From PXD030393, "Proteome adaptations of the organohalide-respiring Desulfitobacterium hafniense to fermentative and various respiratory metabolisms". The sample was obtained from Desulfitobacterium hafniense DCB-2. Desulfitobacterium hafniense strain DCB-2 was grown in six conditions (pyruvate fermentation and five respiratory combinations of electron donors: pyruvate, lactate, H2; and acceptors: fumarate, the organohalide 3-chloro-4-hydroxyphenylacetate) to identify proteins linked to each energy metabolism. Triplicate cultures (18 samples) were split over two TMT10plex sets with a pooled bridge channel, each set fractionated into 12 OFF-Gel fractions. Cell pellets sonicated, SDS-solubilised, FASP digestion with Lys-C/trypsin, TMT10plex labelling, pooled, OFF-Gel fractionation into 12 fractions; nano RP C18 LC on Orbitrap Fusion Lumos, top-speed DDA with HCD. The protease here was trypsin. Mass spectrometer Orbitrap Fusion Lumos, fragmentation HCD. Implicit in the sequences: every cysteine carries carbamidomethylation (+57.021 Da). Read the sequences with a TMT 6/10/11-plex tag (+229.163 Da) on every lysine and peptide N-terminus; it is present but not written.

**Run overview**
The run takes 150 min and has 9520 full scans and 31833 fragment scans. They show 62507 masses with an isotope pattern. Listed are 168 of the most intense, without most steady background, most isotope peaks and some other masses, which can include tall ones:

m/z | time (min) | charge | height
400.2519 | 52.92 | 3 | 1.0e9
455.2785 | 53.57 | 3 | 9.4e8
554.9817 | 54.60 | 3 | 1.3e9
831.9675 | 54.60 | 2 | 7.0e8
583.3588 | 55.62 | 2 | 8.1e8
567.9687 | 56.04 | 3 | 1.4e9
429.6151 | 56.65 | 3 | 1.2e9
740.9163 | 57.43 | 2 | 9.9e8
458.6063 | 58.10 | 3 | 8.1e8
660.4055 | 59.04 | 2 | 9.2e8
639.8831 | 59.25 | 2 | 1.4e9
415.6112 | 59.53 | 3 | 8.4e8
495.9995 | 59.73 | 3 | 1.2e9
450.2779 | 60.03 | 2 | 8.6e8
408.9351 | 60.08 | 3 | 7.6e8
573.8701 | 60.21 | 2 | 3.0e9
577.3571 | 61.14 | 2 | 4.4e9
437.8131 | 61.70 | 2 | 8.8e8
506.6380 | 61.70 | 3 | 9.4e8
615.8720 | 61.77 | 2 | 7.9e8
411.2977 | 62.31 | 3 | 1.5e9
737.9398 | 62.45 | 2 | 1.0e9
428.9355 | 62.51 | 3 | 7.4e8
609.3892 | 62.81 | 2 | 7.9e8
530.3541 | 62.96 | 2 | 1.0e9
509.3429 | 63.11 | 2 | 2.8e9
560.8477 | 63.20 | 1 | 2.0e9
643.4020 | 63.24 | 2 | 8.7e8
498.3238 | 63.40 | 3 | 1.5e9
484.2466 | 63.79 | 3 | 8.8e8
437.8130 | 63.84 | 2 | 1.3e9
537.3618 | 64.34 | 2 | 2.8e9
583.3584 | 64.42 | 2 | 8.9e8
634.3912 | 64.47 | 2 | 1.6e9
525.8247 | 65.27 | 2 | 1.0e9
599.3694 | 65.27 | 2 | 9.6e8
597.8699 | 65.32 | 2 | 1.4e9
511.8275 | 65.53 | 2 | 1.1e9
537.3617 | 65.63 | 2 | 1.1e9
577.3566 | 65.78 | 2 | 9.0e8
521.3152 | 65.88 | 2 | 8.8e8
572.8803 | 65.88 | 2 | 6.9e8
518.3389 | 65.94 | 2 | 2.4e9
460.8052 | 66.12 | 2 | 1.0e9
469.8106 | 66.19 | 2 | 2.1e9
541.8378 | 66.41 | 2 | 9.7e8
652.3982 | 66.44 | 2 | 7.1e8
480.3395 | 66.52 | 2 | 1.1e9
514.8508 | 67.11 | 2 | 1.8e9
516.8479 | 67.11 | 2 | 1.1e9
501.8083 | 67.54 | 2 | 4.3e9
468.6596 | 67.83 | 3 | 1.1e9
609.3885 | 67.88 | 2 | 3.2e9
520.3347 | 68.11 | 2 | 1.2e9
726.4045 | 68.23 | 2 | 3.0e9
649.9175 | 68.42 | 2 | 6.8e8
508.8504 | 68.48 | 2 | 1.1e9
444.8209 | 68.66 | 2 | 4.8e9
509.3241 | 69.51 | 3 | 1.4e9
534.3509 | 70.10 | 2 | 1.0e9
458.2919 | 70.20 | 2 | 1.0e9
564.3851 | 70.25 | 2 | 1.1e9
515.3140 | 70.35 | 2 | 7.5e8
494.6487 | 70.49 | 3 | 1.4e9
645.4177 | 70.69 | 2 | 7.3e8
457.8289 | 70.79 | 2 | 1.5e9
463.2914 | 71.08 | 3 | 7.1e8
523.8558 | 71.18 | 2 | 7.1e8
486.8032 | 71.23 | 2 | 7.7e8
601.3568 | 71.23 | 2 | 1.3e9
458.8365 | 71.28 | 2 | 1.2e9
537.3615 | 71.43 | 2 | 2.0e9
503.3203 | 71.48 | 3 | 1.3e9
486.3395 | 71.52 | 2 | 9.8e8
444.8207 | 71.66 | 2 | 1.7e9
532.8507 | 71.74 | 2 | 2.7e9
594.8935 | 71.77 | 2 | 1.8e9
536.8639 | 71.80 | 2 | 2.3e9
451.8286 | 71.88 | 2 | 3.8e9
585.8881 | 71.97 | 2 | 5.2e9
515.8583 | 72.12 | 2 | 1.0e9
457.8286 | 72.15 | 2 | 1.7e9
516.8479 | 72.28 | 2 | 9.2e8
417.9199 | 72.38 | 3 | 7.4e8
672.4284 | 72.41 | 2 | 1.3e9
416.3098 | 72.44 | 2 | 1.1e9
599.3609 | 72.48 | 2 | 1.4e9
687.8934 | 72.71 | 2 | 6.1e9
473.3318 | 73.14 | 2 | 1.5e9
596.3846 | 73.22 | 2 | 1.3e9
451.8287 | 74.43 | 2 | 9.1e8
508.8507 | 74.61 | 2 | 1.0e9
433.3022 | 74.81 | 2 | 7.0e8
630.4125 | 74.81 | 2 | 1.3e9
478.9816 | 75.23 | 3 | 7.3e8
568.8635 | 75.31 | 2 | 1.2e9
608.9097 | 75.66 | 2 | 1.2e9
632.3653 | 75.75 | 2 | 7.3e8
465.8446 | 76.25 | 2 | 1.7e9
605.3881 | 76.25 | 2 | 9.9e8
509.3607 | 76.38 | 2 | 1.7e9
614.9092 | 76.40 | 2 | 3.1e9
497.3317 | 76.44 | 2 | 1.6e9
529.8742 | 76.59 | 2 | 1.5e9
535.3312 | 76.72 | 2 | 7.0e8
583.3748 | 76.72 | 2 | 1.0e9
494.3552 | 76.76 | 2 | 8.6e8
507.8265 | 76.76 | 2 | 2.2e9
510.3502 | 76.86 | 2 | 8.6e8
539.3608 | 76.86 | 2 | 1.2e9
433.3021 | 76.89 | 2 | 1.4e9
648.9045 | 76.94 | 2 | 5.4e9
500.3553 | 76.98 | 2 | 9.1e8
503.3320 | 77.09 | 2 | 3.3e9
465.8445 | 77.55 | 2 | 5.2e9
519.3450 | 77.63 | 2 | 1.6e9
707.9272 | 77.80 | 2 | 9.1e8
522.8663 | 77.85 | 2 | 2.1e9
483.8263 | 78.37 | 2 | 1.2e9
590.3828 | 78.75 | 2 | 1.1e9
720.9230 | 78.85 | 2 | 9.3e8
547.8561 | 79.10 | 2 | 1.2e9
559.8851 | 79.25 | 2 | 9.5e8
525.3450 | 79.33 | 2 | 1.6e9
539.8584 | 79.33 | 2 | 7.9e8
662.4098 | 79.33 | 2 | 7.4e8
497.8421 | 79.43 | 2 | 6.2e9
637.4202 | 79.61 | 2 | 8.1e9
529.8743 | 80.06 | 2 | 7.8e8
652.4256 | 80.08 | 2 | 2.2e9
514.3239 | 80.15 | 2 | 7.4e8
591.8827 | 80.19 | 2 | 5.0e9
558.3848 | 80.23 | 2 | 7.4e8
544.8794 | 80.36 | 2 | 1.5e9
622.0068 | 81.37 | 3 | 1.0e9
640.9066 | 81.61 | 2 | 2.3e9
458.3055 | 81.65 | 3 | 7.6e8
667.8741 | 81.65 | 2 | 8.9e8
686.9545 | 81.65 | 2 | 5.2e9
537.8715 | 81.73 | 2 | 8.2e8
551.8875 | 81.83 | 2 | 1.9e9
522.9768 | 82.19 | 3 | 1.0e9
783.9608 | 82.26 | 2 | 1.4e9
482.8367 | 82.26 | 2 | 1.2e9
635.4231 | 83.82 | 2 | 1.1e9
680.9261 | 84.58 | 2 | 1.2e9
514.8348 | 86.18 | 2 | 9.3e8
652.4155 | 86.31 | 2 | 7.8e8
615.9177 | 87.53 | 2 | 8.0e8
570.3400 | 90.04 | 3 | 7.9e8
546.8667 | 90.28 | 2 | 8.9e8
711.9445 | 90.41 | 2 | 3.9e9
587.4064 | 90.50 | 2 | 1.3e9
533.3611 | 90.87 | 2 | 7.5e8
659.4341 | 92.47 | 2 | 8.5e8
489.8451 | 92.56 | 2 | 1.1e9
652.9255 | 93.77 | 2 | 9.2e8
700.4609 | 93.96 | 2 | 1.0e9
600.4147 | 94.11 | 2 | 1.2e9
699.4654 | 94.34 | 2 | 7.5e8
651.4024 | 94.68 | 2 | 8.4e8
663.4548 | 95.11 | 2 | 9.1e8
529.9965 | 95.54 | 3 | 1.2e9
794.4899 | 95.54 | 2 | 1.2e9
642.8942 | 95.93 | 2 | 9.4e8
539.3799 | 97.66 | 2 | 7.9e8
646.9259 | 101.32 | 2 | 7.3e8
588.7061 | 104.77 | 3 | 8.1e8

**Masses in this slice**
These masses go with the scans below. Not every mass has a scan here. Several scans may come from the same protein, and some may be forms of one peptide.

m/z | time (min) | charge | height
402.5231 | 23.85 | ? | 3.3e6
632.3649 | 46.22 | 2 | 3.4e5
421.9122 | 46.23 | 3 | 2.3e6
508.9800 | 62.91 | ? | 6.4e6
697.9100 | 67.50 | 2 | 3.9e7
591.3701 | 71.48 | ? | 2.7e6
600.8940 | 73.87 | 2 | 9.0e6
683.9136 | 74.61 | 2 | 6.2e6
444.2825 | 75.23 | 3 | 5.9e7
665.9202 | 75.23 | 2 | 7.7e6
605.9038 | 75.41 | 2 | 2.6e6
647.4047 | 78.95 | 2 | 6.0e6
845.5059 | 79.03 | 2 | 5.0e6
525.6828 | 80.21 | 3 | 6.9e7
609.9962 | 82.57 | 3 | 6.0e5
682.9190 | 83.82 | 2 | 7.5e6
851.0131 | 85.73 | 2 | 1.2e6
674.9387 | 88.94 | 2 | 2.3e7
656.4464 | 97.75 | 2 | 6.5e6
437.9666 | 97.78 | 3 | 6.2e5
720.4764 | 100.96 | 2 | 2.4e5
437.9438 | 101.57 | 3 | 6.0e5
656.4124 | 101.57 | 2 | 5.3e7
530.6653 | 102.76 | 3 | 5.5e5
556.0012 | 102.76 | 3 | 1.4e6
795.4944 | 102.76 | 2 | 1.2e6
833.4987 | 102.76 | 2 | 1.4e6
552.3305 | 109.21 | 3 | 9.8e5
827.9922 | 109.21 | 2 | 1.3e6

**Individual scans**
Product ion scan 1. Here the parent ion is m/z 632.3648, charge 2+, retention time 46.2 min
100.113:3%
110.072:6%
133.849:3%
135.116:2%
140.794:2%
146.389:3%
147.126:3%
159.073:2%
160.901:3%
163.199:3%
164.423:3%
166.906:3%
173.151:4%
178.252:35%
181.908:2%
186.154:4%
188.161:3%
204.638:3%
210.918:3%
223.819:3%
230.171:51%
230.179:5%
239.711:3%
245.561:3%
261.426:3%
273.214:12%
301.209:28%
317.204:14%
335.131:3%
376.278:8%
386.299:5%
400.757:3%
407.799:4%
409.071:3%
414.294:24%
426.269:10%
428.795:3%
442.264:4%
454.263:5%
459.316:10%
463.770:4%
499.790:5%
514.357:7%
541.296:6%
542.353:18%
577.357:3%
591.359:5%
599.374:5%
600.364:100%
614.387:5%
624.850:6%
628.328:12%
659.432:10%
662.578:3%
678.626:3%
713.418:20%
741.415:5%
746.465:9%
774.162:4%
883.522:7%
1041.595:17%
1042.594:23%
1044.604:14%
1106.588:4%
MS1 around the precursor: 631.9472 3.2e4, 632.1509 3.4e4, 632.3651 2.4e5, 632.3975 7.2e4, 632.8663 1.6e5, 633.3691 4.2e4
Fragment ions: imm. H = 110.072, cleaved tag = 230.171, b1 = 317.204, y1 = 376.278, a2 = 426.269, b2 = 454.263, y2-CH4SO = 459.316, b3 = 541.296, p-CH4SO 2+ = 600.364, b4 = 628.328, y4-CH4SO = 659.432, a5 = 713.418, b5 = 741.415, y5-CH4SO = 746.465, y6-CH4SO = 883.522
Best candidate: SHSSIM[Oxidation]K, probability 90%
From: Chromosomal replication initiator DnaA domain protein (Dhaf_2996, B8FYU6)

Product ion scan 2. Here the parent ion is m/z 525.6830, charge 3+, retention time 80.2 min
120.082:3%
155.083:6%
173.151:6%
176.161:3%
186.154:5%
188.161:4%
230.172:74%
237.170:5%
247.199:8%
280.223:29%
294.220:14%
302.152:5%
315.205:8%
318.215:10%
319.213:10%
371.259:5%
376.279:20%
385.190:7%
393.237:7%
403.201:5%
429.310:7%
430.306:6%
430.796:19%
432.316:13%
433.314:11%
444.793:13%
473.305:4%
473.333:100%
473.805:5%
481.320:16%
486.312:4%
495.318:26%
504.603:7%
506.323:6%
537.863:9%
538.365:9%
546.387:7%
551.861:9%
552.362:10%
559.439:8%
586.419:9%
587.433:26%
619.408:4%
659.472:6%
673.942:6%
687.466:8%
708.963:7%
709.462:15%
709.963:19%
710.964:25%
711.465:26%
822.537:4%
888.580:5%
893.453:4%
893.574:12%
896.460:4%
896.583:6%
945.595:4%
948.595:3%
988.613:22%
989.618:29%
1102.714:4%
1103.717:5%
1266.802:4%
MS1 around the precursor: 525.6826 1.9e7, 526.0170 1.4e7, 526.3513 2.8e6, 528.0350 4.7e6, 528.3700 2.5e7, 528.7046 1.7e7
Fragment ions: imm. F = 120.082, cleaved tag = 230.172, y2 2+ = 237.170, b1 2+ = 294.220, int PGF = 302.152, b3 2+ = 371.259, y1 = 376.279, int PGFT = 403.201, b4 2+ = 444.793, y2 = 473.333, b5-H2O 2+ = 486.312, b5 2+ = 495.318, b6 2+ = 551.861, b6 2+ isotope = 552.362, a1 = 559.439, y3 = 586.419, b1 = 587.433, y4 = 687.466, b4 = 888.580, y7 = 988.613, b6 = 1102.714, b6 isotope = 1103.717
Best candidate: KPGFTLPK, probability 99%
From: Formylmethanofuran dehydrogenase subunit E region (Dhaf_0346, B8G1P0)

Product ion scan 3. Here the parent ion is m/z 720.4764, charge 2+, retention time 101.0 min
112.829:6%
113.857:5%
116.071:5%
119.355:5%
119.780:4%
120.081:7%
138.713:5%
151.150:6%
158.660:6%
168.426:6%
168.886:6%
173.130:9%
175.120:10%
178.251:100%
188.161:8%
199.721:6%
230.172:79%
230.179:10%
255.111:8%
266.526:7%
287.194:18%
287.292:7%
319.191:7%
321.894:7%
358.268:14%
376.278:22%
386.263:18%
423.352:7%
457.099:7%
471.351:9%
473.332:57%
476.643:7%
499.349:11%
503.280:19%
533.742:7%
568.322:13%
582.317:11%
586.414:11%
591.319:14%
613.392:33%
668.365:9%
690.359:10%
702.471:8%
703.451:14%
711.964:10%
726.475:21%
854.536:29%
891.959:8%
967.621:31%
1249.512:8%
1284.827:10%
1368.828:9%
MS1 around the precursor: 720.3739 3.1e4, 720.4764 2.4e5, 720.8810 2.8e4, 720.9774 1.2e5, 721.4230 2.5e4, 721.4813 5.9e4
Fragment ions: cleaved tag = 230.172, b1 = 287.194, a2 = 358.268, y1 = 376.278, b2 = 386.263, a3 = 471.351, y2 = 473.332, b3 = 499.349, y3 = 586.414, b4 = 613.392, p-NH3 2+ = 711.964, b5 = 726.475, b6 = 854.536, b7 = 967.621
Best candidate: GVLNLQLPK, probability 99%
From: ABC transporter ATP-binding protein (Dhaf_2604, B8FVC2)

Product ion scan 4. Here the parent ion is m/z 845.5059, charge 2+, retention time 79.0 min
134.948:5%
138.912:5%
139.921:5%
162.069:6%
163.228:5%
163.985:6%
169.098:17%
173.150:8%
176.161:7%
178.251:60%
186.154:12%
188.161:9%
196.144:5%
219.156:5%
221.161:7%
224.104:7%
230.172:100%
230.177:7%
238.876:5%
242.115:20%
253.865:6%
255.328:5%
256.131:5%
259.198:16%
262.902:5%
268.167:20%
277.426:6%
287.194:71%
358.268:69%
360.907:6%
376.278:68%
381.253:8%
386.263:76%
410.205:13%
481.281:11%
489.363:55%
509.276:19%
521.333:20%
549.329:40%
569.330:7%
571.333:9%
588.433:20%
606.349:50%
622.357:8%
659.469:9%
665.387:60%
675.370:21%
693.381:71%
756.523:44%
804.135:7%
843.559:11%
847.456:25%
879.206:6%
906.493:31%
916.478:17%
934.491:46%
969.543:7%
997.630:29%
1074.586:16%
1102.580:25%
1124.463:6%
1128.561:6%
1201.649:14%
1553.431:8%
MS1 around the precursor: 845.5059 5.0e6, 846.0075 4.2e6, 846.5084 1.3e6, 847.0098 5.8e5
Fragment ions: int PA = 169.098, int GSP-H2O = 224.104, cleaved tag = 230.172, int GSP = 242.115, int SPA = 256.131, a1 = 259.198, int PAV = 268.167, b1 = 287.194, a2 = 358.268, y1 = 376.278, int PAVI = 381.253, b2 = 386.263, int PGSPA = 410.205, y2 = 489.363, int PGSPAV = 509.276, a3 = 521.333, b3 = 549.329, y3 = 588.433, b4 = 606.349, y4 = 659.469, a5 = 665.387, b5-H2O = 675.370, b5 = 693.381, y5 = 756.523, y6 = 843.559, b7 = 847.456, a8 = 906.493, b8-H2O = 916.478, b8 = 934.491, y8 = 997.630, a10 = 1074.586, b10 = 1102.580, b11 = 1201.649
Best candidate: GVYGSPGSPAVIK, probability 99%
From: L-fucose isomerase_2 domain protein (Dhaf_2628, B8FVE5)

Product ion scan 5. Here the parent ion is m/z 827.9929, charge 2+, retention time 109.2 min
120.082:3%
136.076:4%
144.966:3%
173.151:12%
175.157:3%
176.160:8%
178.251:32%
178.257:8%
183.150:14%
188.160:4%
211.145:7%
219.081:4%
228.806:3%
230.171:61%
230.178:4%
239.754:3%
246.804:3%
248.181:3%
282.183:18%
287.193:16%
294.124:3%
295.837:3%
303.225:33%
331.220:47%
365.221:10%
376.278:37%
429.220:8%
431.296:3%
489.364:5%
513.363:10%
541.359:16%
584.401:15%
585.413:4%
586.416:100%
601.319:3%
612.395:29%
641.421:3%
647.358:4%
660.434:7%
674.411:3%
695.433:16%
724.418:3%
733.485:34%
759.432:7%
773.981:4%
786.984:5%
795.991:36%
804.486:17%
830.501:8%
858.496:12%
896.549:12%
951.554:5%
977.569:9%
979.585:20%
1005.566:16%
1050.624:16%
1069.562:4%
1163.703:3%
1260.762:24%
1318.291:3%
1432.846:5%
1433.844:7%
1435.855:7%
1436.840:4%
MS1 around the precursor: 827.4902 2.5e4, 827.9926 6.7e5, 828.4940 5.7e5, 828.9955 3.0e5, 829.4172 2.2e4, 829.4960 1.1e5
Fragment ions: imm. F = 120.082, imm. Y = 136.076, int PL-CO = 183.150, int PL = 211.145, int AM[Oxidation] = 219.081, cleaved tag = 230.171, int PLA = 282.183, a1 = 303.225, b1 = 331.220, y1 = 376.278, int PLAM[Oxidation] = 429.220, y2 = 489.364, a3 = 513.363, b3 = 541.359, a4 = 584.401, y3 = 586.416, b4 = 612.395, b5-CH4SO = 695.433, y4 = 733.485, b5 = 759.432, p-CH4SO 2+ = 795.991, b6-CH4SO = 858.496, y5 = 896.549, y6-CH4SO = 979.585, b7-CH4SO = 1005.566, y7-CH4SO = 1050.624, b7 = 1069.562, y8-CH4SO = 1163.703, y9-CH4SO = 1260.762
Best candidate: TPLAM[Oxidation]YFPLK, probability 99%
From: L-fucose isomerase_2 domain protein (Dhaf_2628, B8FVE5)

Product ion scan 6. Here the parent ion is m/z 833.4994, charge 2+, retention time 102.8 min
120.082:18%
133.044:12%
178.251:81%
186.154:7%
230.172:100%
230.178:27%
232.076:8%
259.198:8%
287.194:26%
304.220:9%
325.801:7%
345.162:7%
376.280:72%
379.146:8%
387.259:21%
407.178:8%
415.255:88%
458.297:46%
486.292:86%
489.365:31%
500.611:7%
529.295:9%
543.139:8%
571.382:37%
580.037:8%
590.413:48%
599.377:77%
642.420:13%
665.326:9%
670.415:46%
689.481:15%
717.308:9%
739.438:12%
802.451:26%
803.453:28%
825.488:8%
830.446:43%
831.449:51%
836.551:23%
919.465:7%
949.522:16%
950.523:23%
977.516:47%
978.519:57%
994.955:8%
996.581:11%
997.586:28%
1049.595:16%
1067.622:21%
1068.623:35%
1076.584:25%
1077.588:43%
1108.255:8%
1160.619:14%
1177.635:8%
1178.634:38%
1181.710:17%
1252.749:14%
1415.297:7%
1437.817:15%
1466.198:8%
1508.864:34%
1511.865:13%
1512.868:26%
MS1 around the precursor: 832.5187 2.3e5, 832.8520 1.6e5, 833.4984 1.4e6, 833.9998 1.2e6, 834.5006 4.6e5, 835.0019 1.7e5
Fragment ions: imm. F = 120.082, imm. C(cam) = 133.044, cleaved tag = 230.172, int AC = 232.076, a1 = 259.198, b1 = 287.194, int LAC = 345.162, y1 = 376.280, int ACF = 379.146, a2 = 387.259, int CFV = 407.178, b2 = 415.255, a3 = 458.297, b3 = 486.292, y2 = 489.365, a4 = 571.382, y3 = 590.413, b4 = 599.377, a5 = 642.420, b5 = 670.415, y4 = 689.481, a6 = 802.451, b6 = 830.446, y5 = 836.551, a7 = 949.522, b7 = 977.516, b7 isotope = 978.519, y6 = 996.581, y7 = 1067.622, b8 = 1076.584, b9 = 1177.635
Best candidate: GQALACFVTLK, probability 99%
From: Acetyl-coenzyme A synthetase (acsA, B8FTY5)

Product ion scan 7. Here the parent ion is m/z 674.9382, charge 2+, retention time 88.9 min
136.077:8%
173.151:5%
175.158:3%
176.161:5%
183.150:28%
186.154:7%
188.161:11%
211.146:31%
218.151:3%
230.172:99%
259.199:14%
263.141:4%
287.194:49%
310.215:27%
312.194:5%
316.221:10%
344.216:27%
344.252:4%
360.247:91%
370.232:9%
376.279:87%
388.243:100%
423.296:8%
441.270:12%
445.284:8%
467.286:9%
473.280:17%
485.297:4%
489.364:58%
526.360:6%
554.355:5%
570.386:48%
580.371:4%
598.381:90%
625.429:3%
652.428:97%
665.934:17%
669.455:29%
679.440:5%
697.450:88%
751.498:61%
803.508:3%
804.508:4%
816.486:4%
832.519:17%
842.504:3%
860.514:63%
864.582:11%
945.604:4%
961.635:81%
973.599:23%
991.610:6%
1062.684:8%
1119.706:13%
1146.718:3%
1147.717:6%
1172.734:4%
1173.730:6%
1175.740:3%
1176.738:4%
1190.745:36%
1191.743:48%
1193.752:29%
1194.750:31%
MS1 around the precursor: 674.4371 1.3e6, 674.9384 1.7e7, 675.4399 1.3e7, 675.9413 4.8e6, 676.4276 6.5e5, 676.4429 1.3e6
Fragment ions: imm. Y = 136.077, int PI-CO = 183.150, int PI = 211.146, cleaved tag = 230.172, a1 = 259.199, int VY = 263.141, b1 = 287.194, int PIV = 310.215, int TPI = 312.194, a2 = 360.247, b2-H2O = 370.232, y1 = 376.279, b2 = 388.243, b3-H2O = 467.286, int PIVY = 473.280, b3 = 485.297, y2 = 489.364, a4 = 570.386, b4-H2O = 580.371, b4 = 598.381, y3 = 652.428, p-H2O 2+ = 665.934, a5 = 669.455, b5-H2O = 679.440, b5 = 697.450, y4 = 751.498, a6 = 832.519, b6-H2O = 842.504, b6 = 860.514, y5 = 864.582, a7 = 945.604, y6 = 961.635, b7 = 973.599, y7 = 1062.684
Best candidate: GTPIVYIK, probability 99%
From: Coenzyme F420:L-glutamate ligase-like domain-containing protein (Dhaf_4913, B8G0H1)

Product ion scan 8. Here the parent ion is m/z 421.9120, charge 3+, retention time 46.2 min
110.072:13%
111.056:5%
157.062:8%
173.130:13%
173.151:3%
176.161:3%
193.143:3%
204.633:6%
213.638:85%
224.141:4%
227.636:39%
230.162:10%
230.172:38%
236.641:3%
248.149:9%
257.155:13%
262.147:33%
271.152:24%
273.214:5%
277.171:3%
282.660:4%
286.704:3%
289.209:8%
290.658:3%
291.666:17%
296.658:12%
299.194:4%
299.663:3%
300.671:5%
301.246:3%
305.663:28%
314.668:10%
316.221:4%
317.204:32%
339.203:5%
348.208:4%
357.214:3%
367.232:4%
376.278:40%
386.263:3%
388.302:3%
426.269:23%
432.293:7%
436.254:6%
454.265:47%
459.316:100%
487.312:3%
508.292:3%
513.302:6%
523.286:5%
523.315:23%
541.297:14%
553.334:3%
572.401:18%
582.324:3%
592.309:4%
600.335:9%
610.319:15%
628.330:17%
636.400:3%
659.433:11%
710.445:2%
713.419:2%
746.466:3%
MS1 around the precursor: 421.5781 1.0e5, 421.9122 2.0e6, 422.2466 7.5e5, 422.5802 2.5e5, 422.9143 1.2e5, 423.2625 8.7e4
The same neutral mass as scan 1, at another charge and at about the same time. Recurring here: that scan's b1, b2, b3, b4 and y1.
Fragment ions: imm. H = 110.072, b2 2+ = 227.636, cleaved tag = 230.172, b3-H2O 2+ = 262.147, b3 2+ = 271.152, a1 = 289.209, b4-H2O 2+ = 305.663, b4 2+ = 314.668, b1 = 317.204, y1 = 376.278, a2 = 426.269, b2-H2O = 436.254, b2 = 454.265, y2-CH4SO = 459.316, a3 = 513.302, b3-H2O = 523.286, y2 = 523.315, b3 = 541.297, y3-CH4SO = 572.401, a4 = 600.335, b4-H2O = 610.319, b4 = 628.330, y3 = 636.400, y4-CH4SO = 659.433, y5-CH4SO = 746.466
Best candidate: SHSSIM[Oxidation]K, probability 99%
From: Chromosomal replication initiator DnaA domain protein (Dhaf_2996, B8FYU6)

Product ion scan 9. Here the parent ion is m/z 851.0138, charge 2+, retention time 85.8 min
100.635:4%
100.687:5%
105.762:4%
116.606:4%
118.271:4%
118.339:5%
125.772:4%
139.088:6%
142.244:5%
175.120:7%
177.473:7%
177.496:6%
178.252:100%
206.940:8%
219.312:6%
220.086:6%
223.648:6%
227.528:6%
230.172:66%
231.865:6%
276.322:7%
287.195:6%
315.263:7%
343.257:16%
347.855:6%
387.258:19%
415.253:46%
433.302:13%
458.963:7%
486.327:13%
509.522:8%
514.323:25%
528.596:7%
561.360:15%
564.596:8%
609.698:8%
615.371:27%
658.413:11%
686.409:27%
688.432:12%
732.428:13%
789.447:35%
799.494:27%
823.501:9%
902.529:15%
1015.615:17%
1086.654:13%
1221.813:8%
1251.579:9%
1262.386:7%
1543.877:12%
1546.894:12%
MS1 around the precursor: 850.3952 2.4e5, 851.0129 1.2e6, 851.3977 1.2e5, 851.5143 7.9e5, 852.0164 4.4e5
Fragment ions: cleaved tag = 230.172, b1 = 287.195, a2 = 387.258, b2 = 415.253, y2 = 433.302, a3 = 486.327, b3 = 514.323, y4 = 561.360, b4 = 615.371, a5 = 658.413, b5 = 686.409, y6 = 732.428, y7 = 789.447, b6 = 799.494, y8 = 902.529, y9 = 1015.615, y10 = 1086.654
Best candidate: GQVTALLGGNGAGK, probability 99%
From: ABC transporter ATP-binding protein (Dhaf_2604, B8FVC2)

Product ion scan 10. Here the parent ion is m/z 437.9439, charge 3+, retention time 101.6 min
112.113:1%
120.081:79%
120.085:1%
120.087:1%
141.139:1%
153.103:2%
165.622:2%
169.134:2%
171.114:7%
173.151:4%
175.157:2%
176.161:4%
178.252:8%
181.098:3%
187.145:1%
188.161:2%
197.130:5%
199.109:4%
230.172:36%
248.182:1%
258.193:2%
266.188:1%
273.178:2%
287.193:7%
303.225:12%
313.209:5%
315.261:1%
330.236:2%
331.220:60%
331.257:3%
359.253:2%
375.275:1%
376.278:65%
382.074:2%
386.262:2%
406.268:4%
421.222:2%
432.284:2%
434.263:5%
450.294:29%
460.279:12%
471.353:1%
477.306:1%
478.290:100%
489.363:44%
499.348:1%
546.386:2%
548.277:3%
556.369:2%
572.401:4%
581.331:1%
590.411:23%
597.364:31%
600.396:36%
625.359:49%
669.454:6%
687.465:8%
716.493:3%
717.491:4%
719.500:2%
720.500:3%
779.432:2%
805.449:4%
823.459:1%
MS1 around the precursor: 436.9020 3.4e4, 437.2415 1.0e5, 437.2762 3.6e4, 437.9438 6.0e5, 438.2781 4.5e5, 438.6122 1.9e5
Fragment ions: imm. F = 120.081, int PT-CO = 171.114, int PT-H2O = 181.098, int PT = 199.109, cleaved tag = 230.172, y3-NH3 2+ = 287.193, a1 = 303.225, b1 = 331.220, y1-NH3 = 359.253, y1 = 376.278, a2 = 450.294, b2-H2O = 460.279, y2-H2O = 471.353, b2 = 478.290, y2 = 489.363, y3-H2O = 572.401, y3 = 590.411, a3 = 597.364, b3 = 625.359, y4-H2O = 669.454, y4 = 687.465, b5-H2O = 805.449, b5 = 823.459
Best candidate: TFFPTLK, probability 99%
From: isochorismate synthase (Dhaf_0469, B8FTY7)

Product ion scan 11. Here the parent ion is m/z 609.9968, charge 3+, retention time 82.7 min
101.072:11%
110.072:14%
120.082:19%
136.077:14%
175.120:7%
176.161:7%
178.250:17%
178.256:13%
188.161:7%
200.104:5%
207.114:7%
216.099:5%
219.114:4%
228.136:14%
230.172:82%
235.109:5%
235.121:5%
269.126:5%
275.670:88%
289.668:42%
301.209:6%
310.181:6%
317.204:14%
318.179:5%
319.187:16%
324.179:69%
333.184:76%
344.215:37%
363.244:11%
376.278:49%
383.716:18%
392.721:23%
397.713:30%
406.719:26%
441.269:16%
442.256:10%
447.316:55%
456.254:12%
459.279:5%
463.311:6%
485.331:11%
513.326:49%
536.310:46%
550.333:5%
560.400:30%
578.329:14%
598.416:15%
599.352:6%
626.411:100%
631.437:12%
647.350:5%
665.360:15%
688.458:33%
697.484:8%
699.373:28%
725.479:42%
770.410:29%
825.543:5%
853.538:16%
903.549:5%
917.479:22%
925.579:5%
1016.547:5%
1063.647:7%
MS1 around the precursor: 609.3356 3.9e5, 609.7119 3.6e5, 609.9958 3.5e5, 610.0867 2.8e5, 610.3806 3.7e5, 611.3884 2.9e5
Fragment ions: imm. H = 110.072, imm. F = 120.082, imm. Y = 136.077, int SF-CO = 207.114, int FA = 219.114, cleaved tag = 230.172, int SF = 235.109, int PH = 235.121, b3 2+ = 289.668, b4-H2O 2+ = 324.179, b4 2+ = 333.184, b1 = 344.215, y1 = 376.278, b5-H2O 2+ = 397.713, b5 2+ = 406.719, b2 = 441.269, b6 2+ = 456.254, y2 = 536.310, a3 = 550.333, b3 = 578.329, b4-H2O = 647.350, b4 = 665.360, y3 = 699.373, y4 = 770.410, y5 = 917.479, y6 = 1016.547
Best candidate: NPHSFVFAYCK, probability 99%
From: isochorismate synthase (Dhaf_0469, B8FTY7)

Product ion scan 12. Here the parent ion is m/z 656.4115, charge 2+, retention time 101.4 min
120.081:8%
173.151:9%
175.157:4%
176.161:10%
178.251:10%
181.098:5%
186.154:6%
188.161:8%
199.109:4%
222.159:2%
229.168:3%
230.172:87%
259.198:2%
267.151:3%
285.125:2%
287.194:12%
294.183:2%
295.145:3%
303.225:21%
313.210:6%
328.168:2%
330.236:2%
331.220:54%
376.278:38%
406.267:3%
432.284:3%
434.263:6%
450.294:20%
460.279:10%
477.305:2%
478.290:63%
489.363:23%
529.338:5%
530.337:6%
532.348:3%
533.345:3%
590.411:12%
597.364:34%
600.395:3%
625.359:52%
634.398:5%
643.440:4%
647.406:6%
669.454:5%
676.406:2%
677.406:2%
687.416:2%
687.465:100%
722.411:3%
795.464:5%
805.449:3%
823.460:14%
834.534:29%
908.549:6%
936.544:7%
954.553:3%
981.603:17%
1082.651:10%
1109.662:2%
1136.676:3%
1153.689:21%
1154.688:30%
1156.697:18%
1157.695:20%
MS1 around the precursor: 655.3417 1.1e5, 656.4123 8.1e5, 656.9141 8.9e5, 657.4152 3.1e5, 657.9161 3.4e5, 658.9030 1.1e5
The same neutral mass as scan 10, in a different charge state and at about the same time. The peaks in common include scan 10's b1, b2, b3, b5, y1, y2, y3 and y4.
Fragment ions: imm. F = 120.081, int PT-H2O = 181.098, int PT = 199.109, cleaved tag = 230.172, int FF-CO = 267.151, int FF = 295.145, a1 = 303.225, b1 = 331.220, y1 = 376.278, a2 = 450.294, b2-H2O = 460.279, b2 = 478.290, y2 = 489.363, y3 = 590.411, a3 = 597.364, b3 = 625.359, p-H2O 2+ = 647.406, y4-H2O = 669.454, y4 = 687.465, b4 = 722.411, a5 = 795.464, b5-H2O = 805.449, b5 = 823.460, y5 = 834.534, a6 = 908.549, b6 = 936.544, y6 = 981.603
Best candidate: TFFPTLK, probability 99%
From: isochorismate synthase (Dhaf_0469, B8FTY7)

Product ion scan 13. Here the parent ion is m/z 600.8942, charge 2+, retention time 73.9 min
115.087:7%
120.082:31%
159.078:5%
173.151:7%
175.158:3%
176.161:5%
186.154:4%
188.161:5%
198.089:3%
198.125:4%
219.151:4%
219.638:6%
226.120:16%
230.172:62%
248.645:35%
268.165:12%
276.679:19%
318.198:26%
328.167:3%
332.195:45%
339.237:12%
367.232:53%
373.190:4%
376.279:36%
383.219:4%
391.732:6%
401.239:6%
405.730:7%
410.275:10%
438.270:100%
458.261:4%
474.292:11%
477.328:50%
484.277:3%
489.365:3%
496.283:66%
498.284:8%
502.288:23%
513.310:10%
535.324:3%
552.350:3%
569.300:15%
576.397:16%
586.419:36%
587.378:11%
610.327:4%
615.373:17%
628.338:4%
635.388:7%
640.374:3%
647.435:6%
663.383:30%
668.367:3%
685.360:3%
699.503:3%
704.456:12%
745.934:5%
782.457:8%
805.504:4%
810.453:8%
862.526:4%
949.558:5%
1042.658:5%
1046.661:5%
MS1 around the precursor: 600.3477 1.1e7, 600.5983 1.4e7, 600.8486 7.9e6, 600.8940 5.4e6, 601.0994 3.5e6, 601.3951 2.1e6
Fragment ions: cleaved tag = 230.172, y1 = 376.279, b2 = 401.239, a3 = 474.292, b3-H2O = 484.277, y2 = 489.365, b3 = 502.288, y3 = 586.419, a4 = 587.378, b4 = 615.373, y4 = 699.503
Best candidate: GNTIPLK, probability 90%
From: Acetyl-coenzyme A synthetase (acsA, B8FTY5)

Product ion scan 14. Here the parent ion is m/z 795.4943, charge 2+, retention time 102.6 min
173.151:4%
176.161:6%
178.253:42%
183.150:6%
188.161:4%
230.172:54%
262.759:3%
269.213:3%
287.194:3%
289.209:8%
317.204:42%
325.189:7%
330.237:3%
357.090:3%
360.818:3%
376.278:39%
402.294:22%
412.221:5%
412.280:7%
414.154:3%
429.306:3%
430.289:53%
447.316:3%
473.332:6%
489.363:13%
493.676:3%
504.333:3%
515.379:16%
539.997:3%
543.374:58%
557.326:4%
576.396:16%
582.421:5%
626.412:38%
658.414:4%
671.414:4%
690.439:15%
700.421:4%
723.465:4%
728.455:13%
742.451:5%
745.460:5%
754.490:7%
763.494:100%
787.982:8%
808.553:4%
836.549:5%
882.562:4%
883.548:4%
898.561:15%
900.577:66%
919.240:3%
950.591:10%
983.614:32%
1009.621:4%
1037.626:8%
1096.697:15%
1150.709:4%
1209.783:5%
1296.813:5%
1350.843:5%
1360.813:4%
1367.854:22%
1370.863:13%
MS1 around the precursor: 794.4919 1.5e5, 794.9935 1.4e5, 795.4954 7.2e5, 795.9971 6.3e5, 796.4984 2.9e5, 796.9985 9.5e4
Fragment ions: cleaved tag = 230.172, a1 = 289.209, b1 = 317.204, int PLN = 325.189, y1 = 376.278, a2 = 402.294, int PLNS = 412.221, b2-H2O = 412.280, b2 = 430.289, y2 = 489.363, a3 = 515.379, b3 = 543.374, y3 = 576.396, b4-CH4SO = 626.412, y4 = 690.439, b5-CH4SO = 723.465, p-CH4SO 2+ = 763.494, b6-CH4SO = 836.549, y6-H2O = 882.562, y6-NH3 = 883.548, y6 = 900.577, b7-CH4SO = 950.591, y7-CH4SO = 983.614, b8-CH4SO = 1037.626, y8-CH4SO = 1096.697, b9-CH4SO = 1150.709, y9-CH4SO = 1209.783
Best candidate: SLLM[Oxidation]PLNSLK, probability 99%
From: Rhodanese domain protein (Dhaf_4614, B8FXL4)

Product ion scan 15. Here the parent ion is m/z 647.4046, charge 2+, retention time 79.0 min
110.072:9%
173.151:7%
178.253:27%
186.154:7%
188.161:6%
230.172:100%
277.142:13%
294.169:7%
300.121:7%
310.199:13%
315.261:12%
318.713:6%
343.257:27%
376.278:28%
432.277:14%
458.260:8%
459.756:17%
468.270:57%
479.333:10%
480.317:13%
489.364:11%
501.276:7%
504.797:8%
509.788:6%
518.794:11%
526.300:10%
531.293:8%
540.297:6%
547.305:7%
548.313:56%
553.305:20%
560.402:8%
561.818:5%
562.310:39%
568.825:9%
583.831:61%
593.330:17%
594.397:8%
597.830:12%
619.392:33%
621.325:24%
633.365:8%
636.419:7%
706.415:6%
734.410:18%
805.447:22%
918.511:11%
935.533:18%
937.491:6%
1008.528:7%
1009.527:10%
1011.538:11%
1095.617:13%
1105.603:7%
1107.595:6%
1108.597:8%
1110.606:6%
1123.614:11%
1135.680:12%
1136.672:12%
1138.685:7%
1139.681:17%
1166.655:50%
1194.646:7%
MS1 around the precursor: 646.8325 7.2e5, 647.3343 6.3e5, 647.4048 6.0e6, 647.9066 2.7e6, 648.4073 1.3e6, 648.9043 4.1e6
Fragment ions: cleaved tag = 230.172, y1 = 376.278, b4 = 458.260, y2 = 489.364, y3 = 560.402, a5 = 593.330, b5 = 621.325, a6 = 706.415, b6 = 734.410, b7 = 805.447
Best candidate: GGGGYLAIK, probability 90%
From: Acetyl-coenzyme A synthetase (acsA, B8FTY5)

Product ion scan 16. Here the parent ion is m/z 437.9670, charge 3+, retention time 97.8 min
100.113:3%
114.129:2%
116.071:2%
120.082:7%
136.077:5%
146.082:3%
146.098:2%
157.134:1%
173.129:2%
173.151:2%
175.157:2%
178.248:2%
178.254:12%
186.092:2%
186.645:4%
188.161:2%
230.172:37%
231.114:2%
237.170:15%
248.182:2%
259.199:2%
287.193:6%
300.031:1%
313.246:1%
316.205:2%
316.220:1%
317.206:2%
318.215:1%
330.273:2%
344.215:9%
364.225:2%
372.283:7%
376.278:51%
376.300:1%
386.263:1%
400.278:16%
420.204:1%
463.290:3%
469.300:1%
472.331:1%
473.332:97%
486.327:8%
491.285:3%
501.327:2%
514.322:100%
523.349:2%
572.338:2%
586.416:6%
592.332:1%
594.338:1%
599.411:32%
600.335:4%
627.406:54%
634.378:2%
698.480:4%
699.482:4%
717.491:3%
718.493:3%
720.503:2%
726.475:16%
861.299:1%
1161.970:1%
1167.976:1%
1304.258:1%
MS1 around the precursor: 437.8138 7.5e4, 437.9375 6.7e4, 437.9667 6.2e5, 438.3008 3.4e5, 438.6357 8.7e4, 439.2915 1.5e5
Fragment ions: cleaved tag = 230.172, y2 2+ = 237.170, a1 = 259.199, b1 = 287.193, a2 = 372.283, y1 = 376.278, b2 = 400.278, y2 = 473.332, a3 = 486.327, b3 = 514.322, y3 = 586.416, a4 = 599.411, b4 = 627.406, a5 = 698.480, b5 = 726.475
Best candidate: GINIVIPK, probability 99%
From: ABC transporter ATP-binding protein (Dhaf_2604, B8FVC2)

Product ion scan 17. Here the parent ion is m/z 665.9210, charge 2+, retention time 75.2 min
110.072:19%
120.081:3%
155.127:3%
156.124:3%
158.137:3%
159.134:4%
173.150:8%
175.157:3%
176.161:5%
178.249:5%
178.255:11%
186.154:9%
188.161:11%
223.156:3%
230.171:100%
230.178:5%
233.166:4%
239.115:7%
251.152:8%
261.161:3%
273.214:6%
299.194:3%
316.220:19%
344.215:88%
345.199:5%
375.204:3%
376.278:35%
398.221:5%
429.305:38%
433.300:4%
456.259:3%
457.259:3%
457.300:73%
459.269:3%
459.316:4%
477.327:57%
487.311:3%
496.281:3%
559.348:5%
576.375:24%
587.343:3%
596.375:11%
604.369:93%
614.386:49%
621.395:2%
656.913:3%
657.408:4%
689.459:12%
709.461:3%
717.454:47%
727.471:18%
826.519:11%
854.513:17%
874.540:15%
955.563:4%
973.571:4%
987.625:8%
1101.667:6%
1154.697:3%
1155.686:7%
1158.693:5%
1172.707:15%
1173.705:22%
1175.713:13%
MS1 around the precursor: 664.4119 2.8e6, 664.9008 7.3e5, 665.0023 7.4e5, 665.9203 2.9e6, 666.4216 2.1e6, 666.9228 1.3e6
Fragment ions: imm. H = 110.072, imm. F = 120.081, int LH-CO = 223.156, cleaved tag = 230.171, int LF-CO = 233.166, int HT = 239.115, int LH = 251.152, int LF = 261.161, a1 = 316.220, b1 = 344.215, y1 = 376.278, int FLH = 398.221, a2 = 429.305, b2 = 457.300, y2-H2O = 459.316, y2 = 477.327, a3 = 576.375, b3-NH3 = 587.343, y3-H2O = 596.375, b3 = 604.369, y3 = 614.386, p-H2O 2+ = 656.913, p-NH3 2+ = 657.408, a4 = 689.459, y4-H2O = 709.461, b4 = 717.454, y4 = 727.471, a5 = 826.519, b5 = 854.513, y5 = 874.540, b6 = 955.563, y6 = 987.625
Best candidate: NLFLHTK, probability 99%
From: Methyl-accepting chemotaxis sensory transducer (Dhaf_2177, B8FSK0)

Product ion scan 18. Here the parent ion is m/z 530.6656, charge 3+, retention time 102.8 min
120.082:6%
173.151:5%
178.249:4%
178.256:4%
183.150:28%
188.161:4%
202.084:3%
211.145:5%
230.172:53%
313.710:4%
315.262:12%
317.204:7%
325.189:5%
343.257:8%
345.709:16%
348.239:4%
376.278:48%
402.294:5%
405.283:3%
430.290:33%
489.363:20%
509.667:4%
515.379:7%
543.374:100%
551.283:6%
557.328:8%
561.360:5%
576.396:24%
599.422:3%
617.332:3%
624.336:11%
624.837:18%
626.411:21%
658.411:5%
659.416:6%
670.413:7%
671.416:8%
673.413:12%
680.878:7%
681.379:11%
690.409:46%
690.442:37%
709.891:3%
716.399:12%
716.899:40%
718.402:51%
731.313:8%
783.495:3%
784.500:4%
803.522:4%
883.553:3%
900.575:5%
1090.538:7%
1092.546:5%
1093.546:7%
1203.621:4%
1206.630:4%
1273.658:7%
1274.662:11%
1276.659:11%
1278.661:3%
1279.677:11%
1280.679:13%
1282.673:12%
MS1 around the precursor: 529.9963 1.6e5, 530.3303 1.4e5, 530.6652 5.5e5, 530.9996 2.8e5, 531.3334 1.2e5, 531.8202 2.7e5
Same neutral mass as scan 14, at another charge and at about the same time. Shared peaks include that scan's b1, b2, b3, y1, y2, y3, y4 and y6.
Fragment ions: int PL-CO = 183.150, int NS = 202.084, int PL = 211.145, cleaved tag = 230.172, b1 = 317.204, int PLN = 325.189, y1 = 376.278, a2 = 402.294, b2 = 430.290, y2 = 489.363, a3 = 515.379, b3 = 543.374, y3 = 576.396, b4-CH4SO = 626.411, y4-NH3 = 673.413, b4 = 690.409, y4 = 690.442, y5 = 803.522, y6-NH3 = 883.553, y6 = 900.575
Best candidate: SLLM[Oxidation]PLNSLK, probability 99%
From: Rhodanese domain protein (Dhaf_4614, B8FXL4)

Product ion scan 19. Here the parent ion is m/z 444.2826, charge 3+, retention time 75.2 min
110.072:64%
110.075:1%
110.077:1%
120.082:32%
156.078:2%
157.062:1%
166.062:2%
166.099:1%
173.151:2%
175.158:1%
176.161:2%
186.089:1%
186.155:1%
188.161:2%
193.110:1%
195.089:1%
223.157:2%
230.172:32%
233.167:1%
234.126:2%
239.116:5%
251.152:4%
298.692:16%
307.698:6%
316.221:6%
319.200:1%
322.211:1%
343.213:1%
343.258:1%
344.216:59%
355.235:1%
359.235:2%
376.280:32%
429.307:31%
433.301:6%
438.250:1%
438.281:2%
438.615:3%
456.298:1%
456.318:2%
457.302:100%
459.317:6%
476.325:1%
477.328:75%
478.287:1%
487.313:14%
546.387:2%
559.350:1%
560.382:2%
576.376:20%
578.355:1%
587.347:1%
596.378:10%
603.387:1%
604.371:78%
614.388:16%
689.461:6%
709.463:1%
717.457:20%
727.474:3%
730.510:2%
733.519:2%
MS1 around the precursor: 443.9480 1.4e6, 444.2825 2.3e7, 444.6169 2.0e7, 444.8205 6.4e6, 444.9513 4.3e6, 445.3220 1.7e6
The same neutral mass as scan 17, at another charge and at about the same time. The peaks in common include scan 17's b1, b2, b3, b4, y1, y2, y3 and y4.
Fragment ions: imm. H = 110.072, imm. F = 120.082, int LH-CO = 223.157, cleaved tag = 230.172, int HT = 239.116, int LH = 251.152, y3-H2O 2+ = 298.692, y3 2+ = 307.698, a1 = 316.221, b1 = 344.216, y4-H2O 2+ = 355.235, y1 = 376.280, a2 = 429.307, p-H2O 3+ = 438.281, p-H2O 3+ isotope = 438.615, b2 = 457.302, y2-H2O = 459.317, y2 = 477.328, b6 2+ = 478.287, a3 = 576.376, b3-NH3 = 587.347, y3-H2O = 596.378, b3 = 604.371, y3 = 614.388, a4 = 689.461, y4-H2O = 709.463, b4 = 717.457, y4 = 727.474
Best candidate: NLFLHTK, probability 99%
From: Methyl-accepting chemotaxis sensory transducer (Dhaf_2177, B8FSK0)

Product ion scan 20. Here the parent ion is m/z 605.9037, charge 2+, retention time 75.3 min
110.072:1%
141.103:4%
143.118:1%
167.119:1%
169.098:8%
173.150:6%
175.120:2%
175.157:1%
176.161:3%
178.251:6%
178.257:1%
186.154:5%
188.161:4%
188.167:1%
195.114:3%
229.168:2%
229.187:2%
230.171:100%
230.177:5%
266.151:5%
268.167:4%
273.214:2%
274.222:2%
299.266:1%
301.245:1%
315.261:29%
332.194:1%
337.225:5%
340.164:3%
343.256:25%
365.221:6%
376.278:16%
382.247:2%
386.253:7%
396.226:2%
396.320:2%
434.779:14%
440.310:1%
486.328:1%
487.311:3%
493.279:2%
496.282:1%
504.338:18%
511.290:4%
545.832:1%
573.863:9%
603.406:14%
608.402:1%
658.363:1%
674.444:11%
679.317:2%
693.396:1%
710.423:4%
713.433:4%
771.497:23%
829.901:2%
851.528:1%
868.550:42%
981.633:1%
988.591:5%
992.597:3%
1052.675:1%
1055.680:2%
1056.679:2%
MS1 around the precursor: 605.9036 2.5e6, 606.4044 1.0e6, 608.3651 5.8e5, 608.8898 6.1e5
Fragment ions: int PA-CO = 141.103, int PP-CO = 167.119, int PA = 169.098, int PP = 195.114, cleaved tag = 230.171, int PPA = 266.151, int PAV = 268.167, a1 = 315.261, b1 = 343.256, int PPAV = 365.221, y1 = 376.278, y5 2+ = 386.253, int PAVQ = 396.226, y6 2+ = 434.779, b2 = 440.310, y2-H2O = 486.328, y2-NH3 = 487.311, int PPAVQ = 493.279, y2 = 504.338, y3 = 603.406, b4 = 608.402, y4 = 674.444, y5 = 771.497, y6-NH3 = 851.528, y6 = 868.550
Best candidate: LPPAVQK, probability 99%
From: Uncharacterized protein (Dhaf_2896, B8FYJ6)

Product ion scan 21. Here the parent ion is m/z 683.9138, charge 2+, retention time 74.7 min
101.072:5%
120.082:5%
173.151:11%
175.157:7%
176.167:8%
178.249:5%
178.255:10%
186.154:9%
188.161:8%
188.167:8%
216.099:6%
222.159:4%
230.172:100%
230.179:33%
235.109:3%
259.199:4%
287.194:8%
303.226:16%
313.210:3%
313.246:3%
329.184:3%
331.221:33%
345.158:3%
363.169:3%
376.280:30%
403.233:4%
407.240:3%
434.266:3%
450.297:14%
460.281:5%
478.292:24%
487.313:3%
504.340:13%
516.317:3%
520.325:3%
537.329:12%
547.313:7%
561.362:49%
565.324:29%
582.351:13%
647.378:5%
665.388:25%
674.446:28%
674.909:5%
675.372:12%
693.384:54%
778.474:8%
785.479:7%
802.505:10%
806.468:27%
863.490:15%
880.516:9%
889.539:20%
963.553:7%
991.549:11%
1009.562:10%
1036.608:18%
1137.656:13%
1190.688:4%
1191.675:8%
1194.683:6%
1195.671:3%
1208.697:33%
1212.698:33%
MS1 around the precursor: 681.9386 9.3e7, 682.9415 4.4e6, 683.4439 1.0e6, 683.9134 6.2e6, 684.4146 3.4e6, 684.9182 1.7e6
Fragment ions: imm. Q = 101.072, imm. F = 120.082, int SQ = 216.099, cleaved tag = 230.172, int FS = 235.109, a1 = 303.226, int SQL = 329.184, b1 = 331.221, int FSQ-H2O = 345.158, int FSQ = 363.169, y1 = 376.280, a2 = 450.297, b2-H2O = 460.281, b2 = 478.292, y2-NH3 = 487.313, y2 = 504.340, a3 = 537.329, b3-H2O = 547.313, y3 = 561.362, b3 = 565.324, a4 = 665.388, y4 = 674.446, p-H2O 2+ = 674.909, b4-H2O = 675.372, b4 = 693.384, a5 = 778.474, y5-NH3 = 785.479, y5 = 802.505, b5 = 806.468, b6 = 863.490, y6 = 889.539, a7 = 963.553, b7 = 991.549, y7 = 1036.608
Best candidate: TFSQLGQK, probability 99%
From: short-chain-enoyl-CoA hydratase (Dhaf_2856, B8FXG0)

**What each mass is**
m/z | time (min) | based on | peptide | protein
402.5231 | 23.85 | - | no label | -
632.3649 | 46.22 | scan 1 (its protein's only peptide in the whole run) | SHSSIM[Oxidation]K | Chromosomal replication initiator DnaA domain protein (B8FYU6) (rests on one peptide)
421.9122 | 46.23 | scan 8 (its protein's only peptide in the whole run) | SHSSIM[Oxidation]K | Chromosomal replication initiator DnaA domain protein (B8FYU6) (rests on one peptide)
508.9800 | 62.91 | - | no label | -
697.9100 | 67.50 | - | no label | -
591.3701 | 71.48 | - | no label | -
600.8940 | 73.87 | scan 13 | GNTIPLK | acsA
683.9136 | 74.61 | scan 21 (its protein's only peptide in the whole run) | TFSQLGQK | short-chain-enoyl-CoA hydratase (B8FXG0) (rests on one peptide)
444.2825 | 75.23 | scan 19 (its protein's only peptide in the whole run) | NLFLHTK | Methyl-accepting chemotaxis sensory transducer (B8FSK0) (rests on one peptide)
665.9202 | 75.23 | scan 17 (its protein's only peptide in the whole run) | NLFLHTK | Methyl-accepting chemotaxis sensory transducer (B8FSK0) (rests on one peptide)
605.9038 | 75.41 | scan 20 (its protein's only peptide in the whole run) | LPPAVQK | Uncharacterized protein (B8FYJ6) (rests on one peptide)
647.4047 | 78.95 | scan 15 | GGGGYLAIK | acsA
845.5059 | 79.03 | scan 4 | GVYGSPGSPAVIK | L-fucose isomerase_2 domain protein (B8FVE5)
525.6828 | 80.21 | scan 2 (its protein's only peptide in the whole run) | KPGFTLPK | Formylmethanofuran dehydrogenase subunit E region (B8G1P0) (rests on one peptide)
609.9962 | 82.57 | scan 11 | NPHSFVFAYCK | isochorismate synthase (B8FTY7)
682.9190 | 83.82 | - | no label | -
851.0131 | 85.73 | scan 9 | GQVTALLGGNGAGK | ABC transporter ATP-binding protein (B8FVC2)
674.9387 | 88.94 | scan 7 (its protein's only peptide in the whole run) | GTPIVYIK | Coenzyme F420:L-glutamate ligase-like domain-containing protein (B8G0H1) (rests on one peptide)
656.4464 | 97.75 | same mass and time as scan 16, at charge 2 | GINIVIPK | ABC transporter ATP-binding protein (B8FVC2)
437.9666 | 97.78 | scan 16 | GINIVIPK | ABC transporter ATP-binding protein (B8FVC2)
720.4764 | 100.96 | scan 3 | GVLNLQLPK | ABC transporter ATP-binding protein (B8FVC2)
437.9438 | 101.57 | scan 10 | TFFPTLK | isochorismate synthase (B8FTY7)
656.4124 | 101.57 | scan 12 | TFFPTLK | isochorismate synthase (B8FTY7)
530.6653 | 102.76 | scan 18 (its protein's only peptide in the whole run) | SLLM[Oxidation]PLNSLK | Rhodanese domain protein (B8FXL4) (rests on one peptide)
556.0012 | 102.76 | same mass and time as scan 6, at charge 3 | GQALACFVTLK | acsA
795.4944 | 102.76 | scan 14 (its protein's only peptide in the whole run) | SLLM[Oxidation]PLNSLK | Rhodanese domain protein (B8FXL4) (rests on one peptide)
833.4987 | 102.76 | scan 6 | GQALACFVTLK | acsA
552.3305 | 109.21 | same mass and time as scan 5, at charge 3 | TPLAM[Oxidation]YFPLK | L-fucose isomerase_2 domain protein (B8FVE5)
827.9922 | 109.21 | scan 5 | TPLAM[Oxidation]YFPLK | L-fucose isomerase_2 domain protein (B8FVE5)

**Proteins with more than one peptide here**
- Scans 3, 9 and 16: 3 peptides of ABC transporter ATP-binding protein (Dhaf_2604, B8FVC2). These scans cover residues 29-50 and 112-120 of its 288 residues.
- Scans 4 and 5: 2 peptides of L-fucose isomerase_2 domain protein (Dhaf_2628, B8FVE5). These scans cover residues 132-144 and 349-358 of its 445 residues.
- Scans 6, 13 and 15: 3 peptides of Acetyl-coenzyme A synthetase (acsA, B8FTY5). These scans cover residues 193-199, 457-465 and 554-564 of its 643 residues.
- Scans 10, 11 and 12: 2 peptides of isochorismate synthase (Dhaf_0469, B8FTY7). These scans cover residues 63-69 and 176-186 of its 386 residues.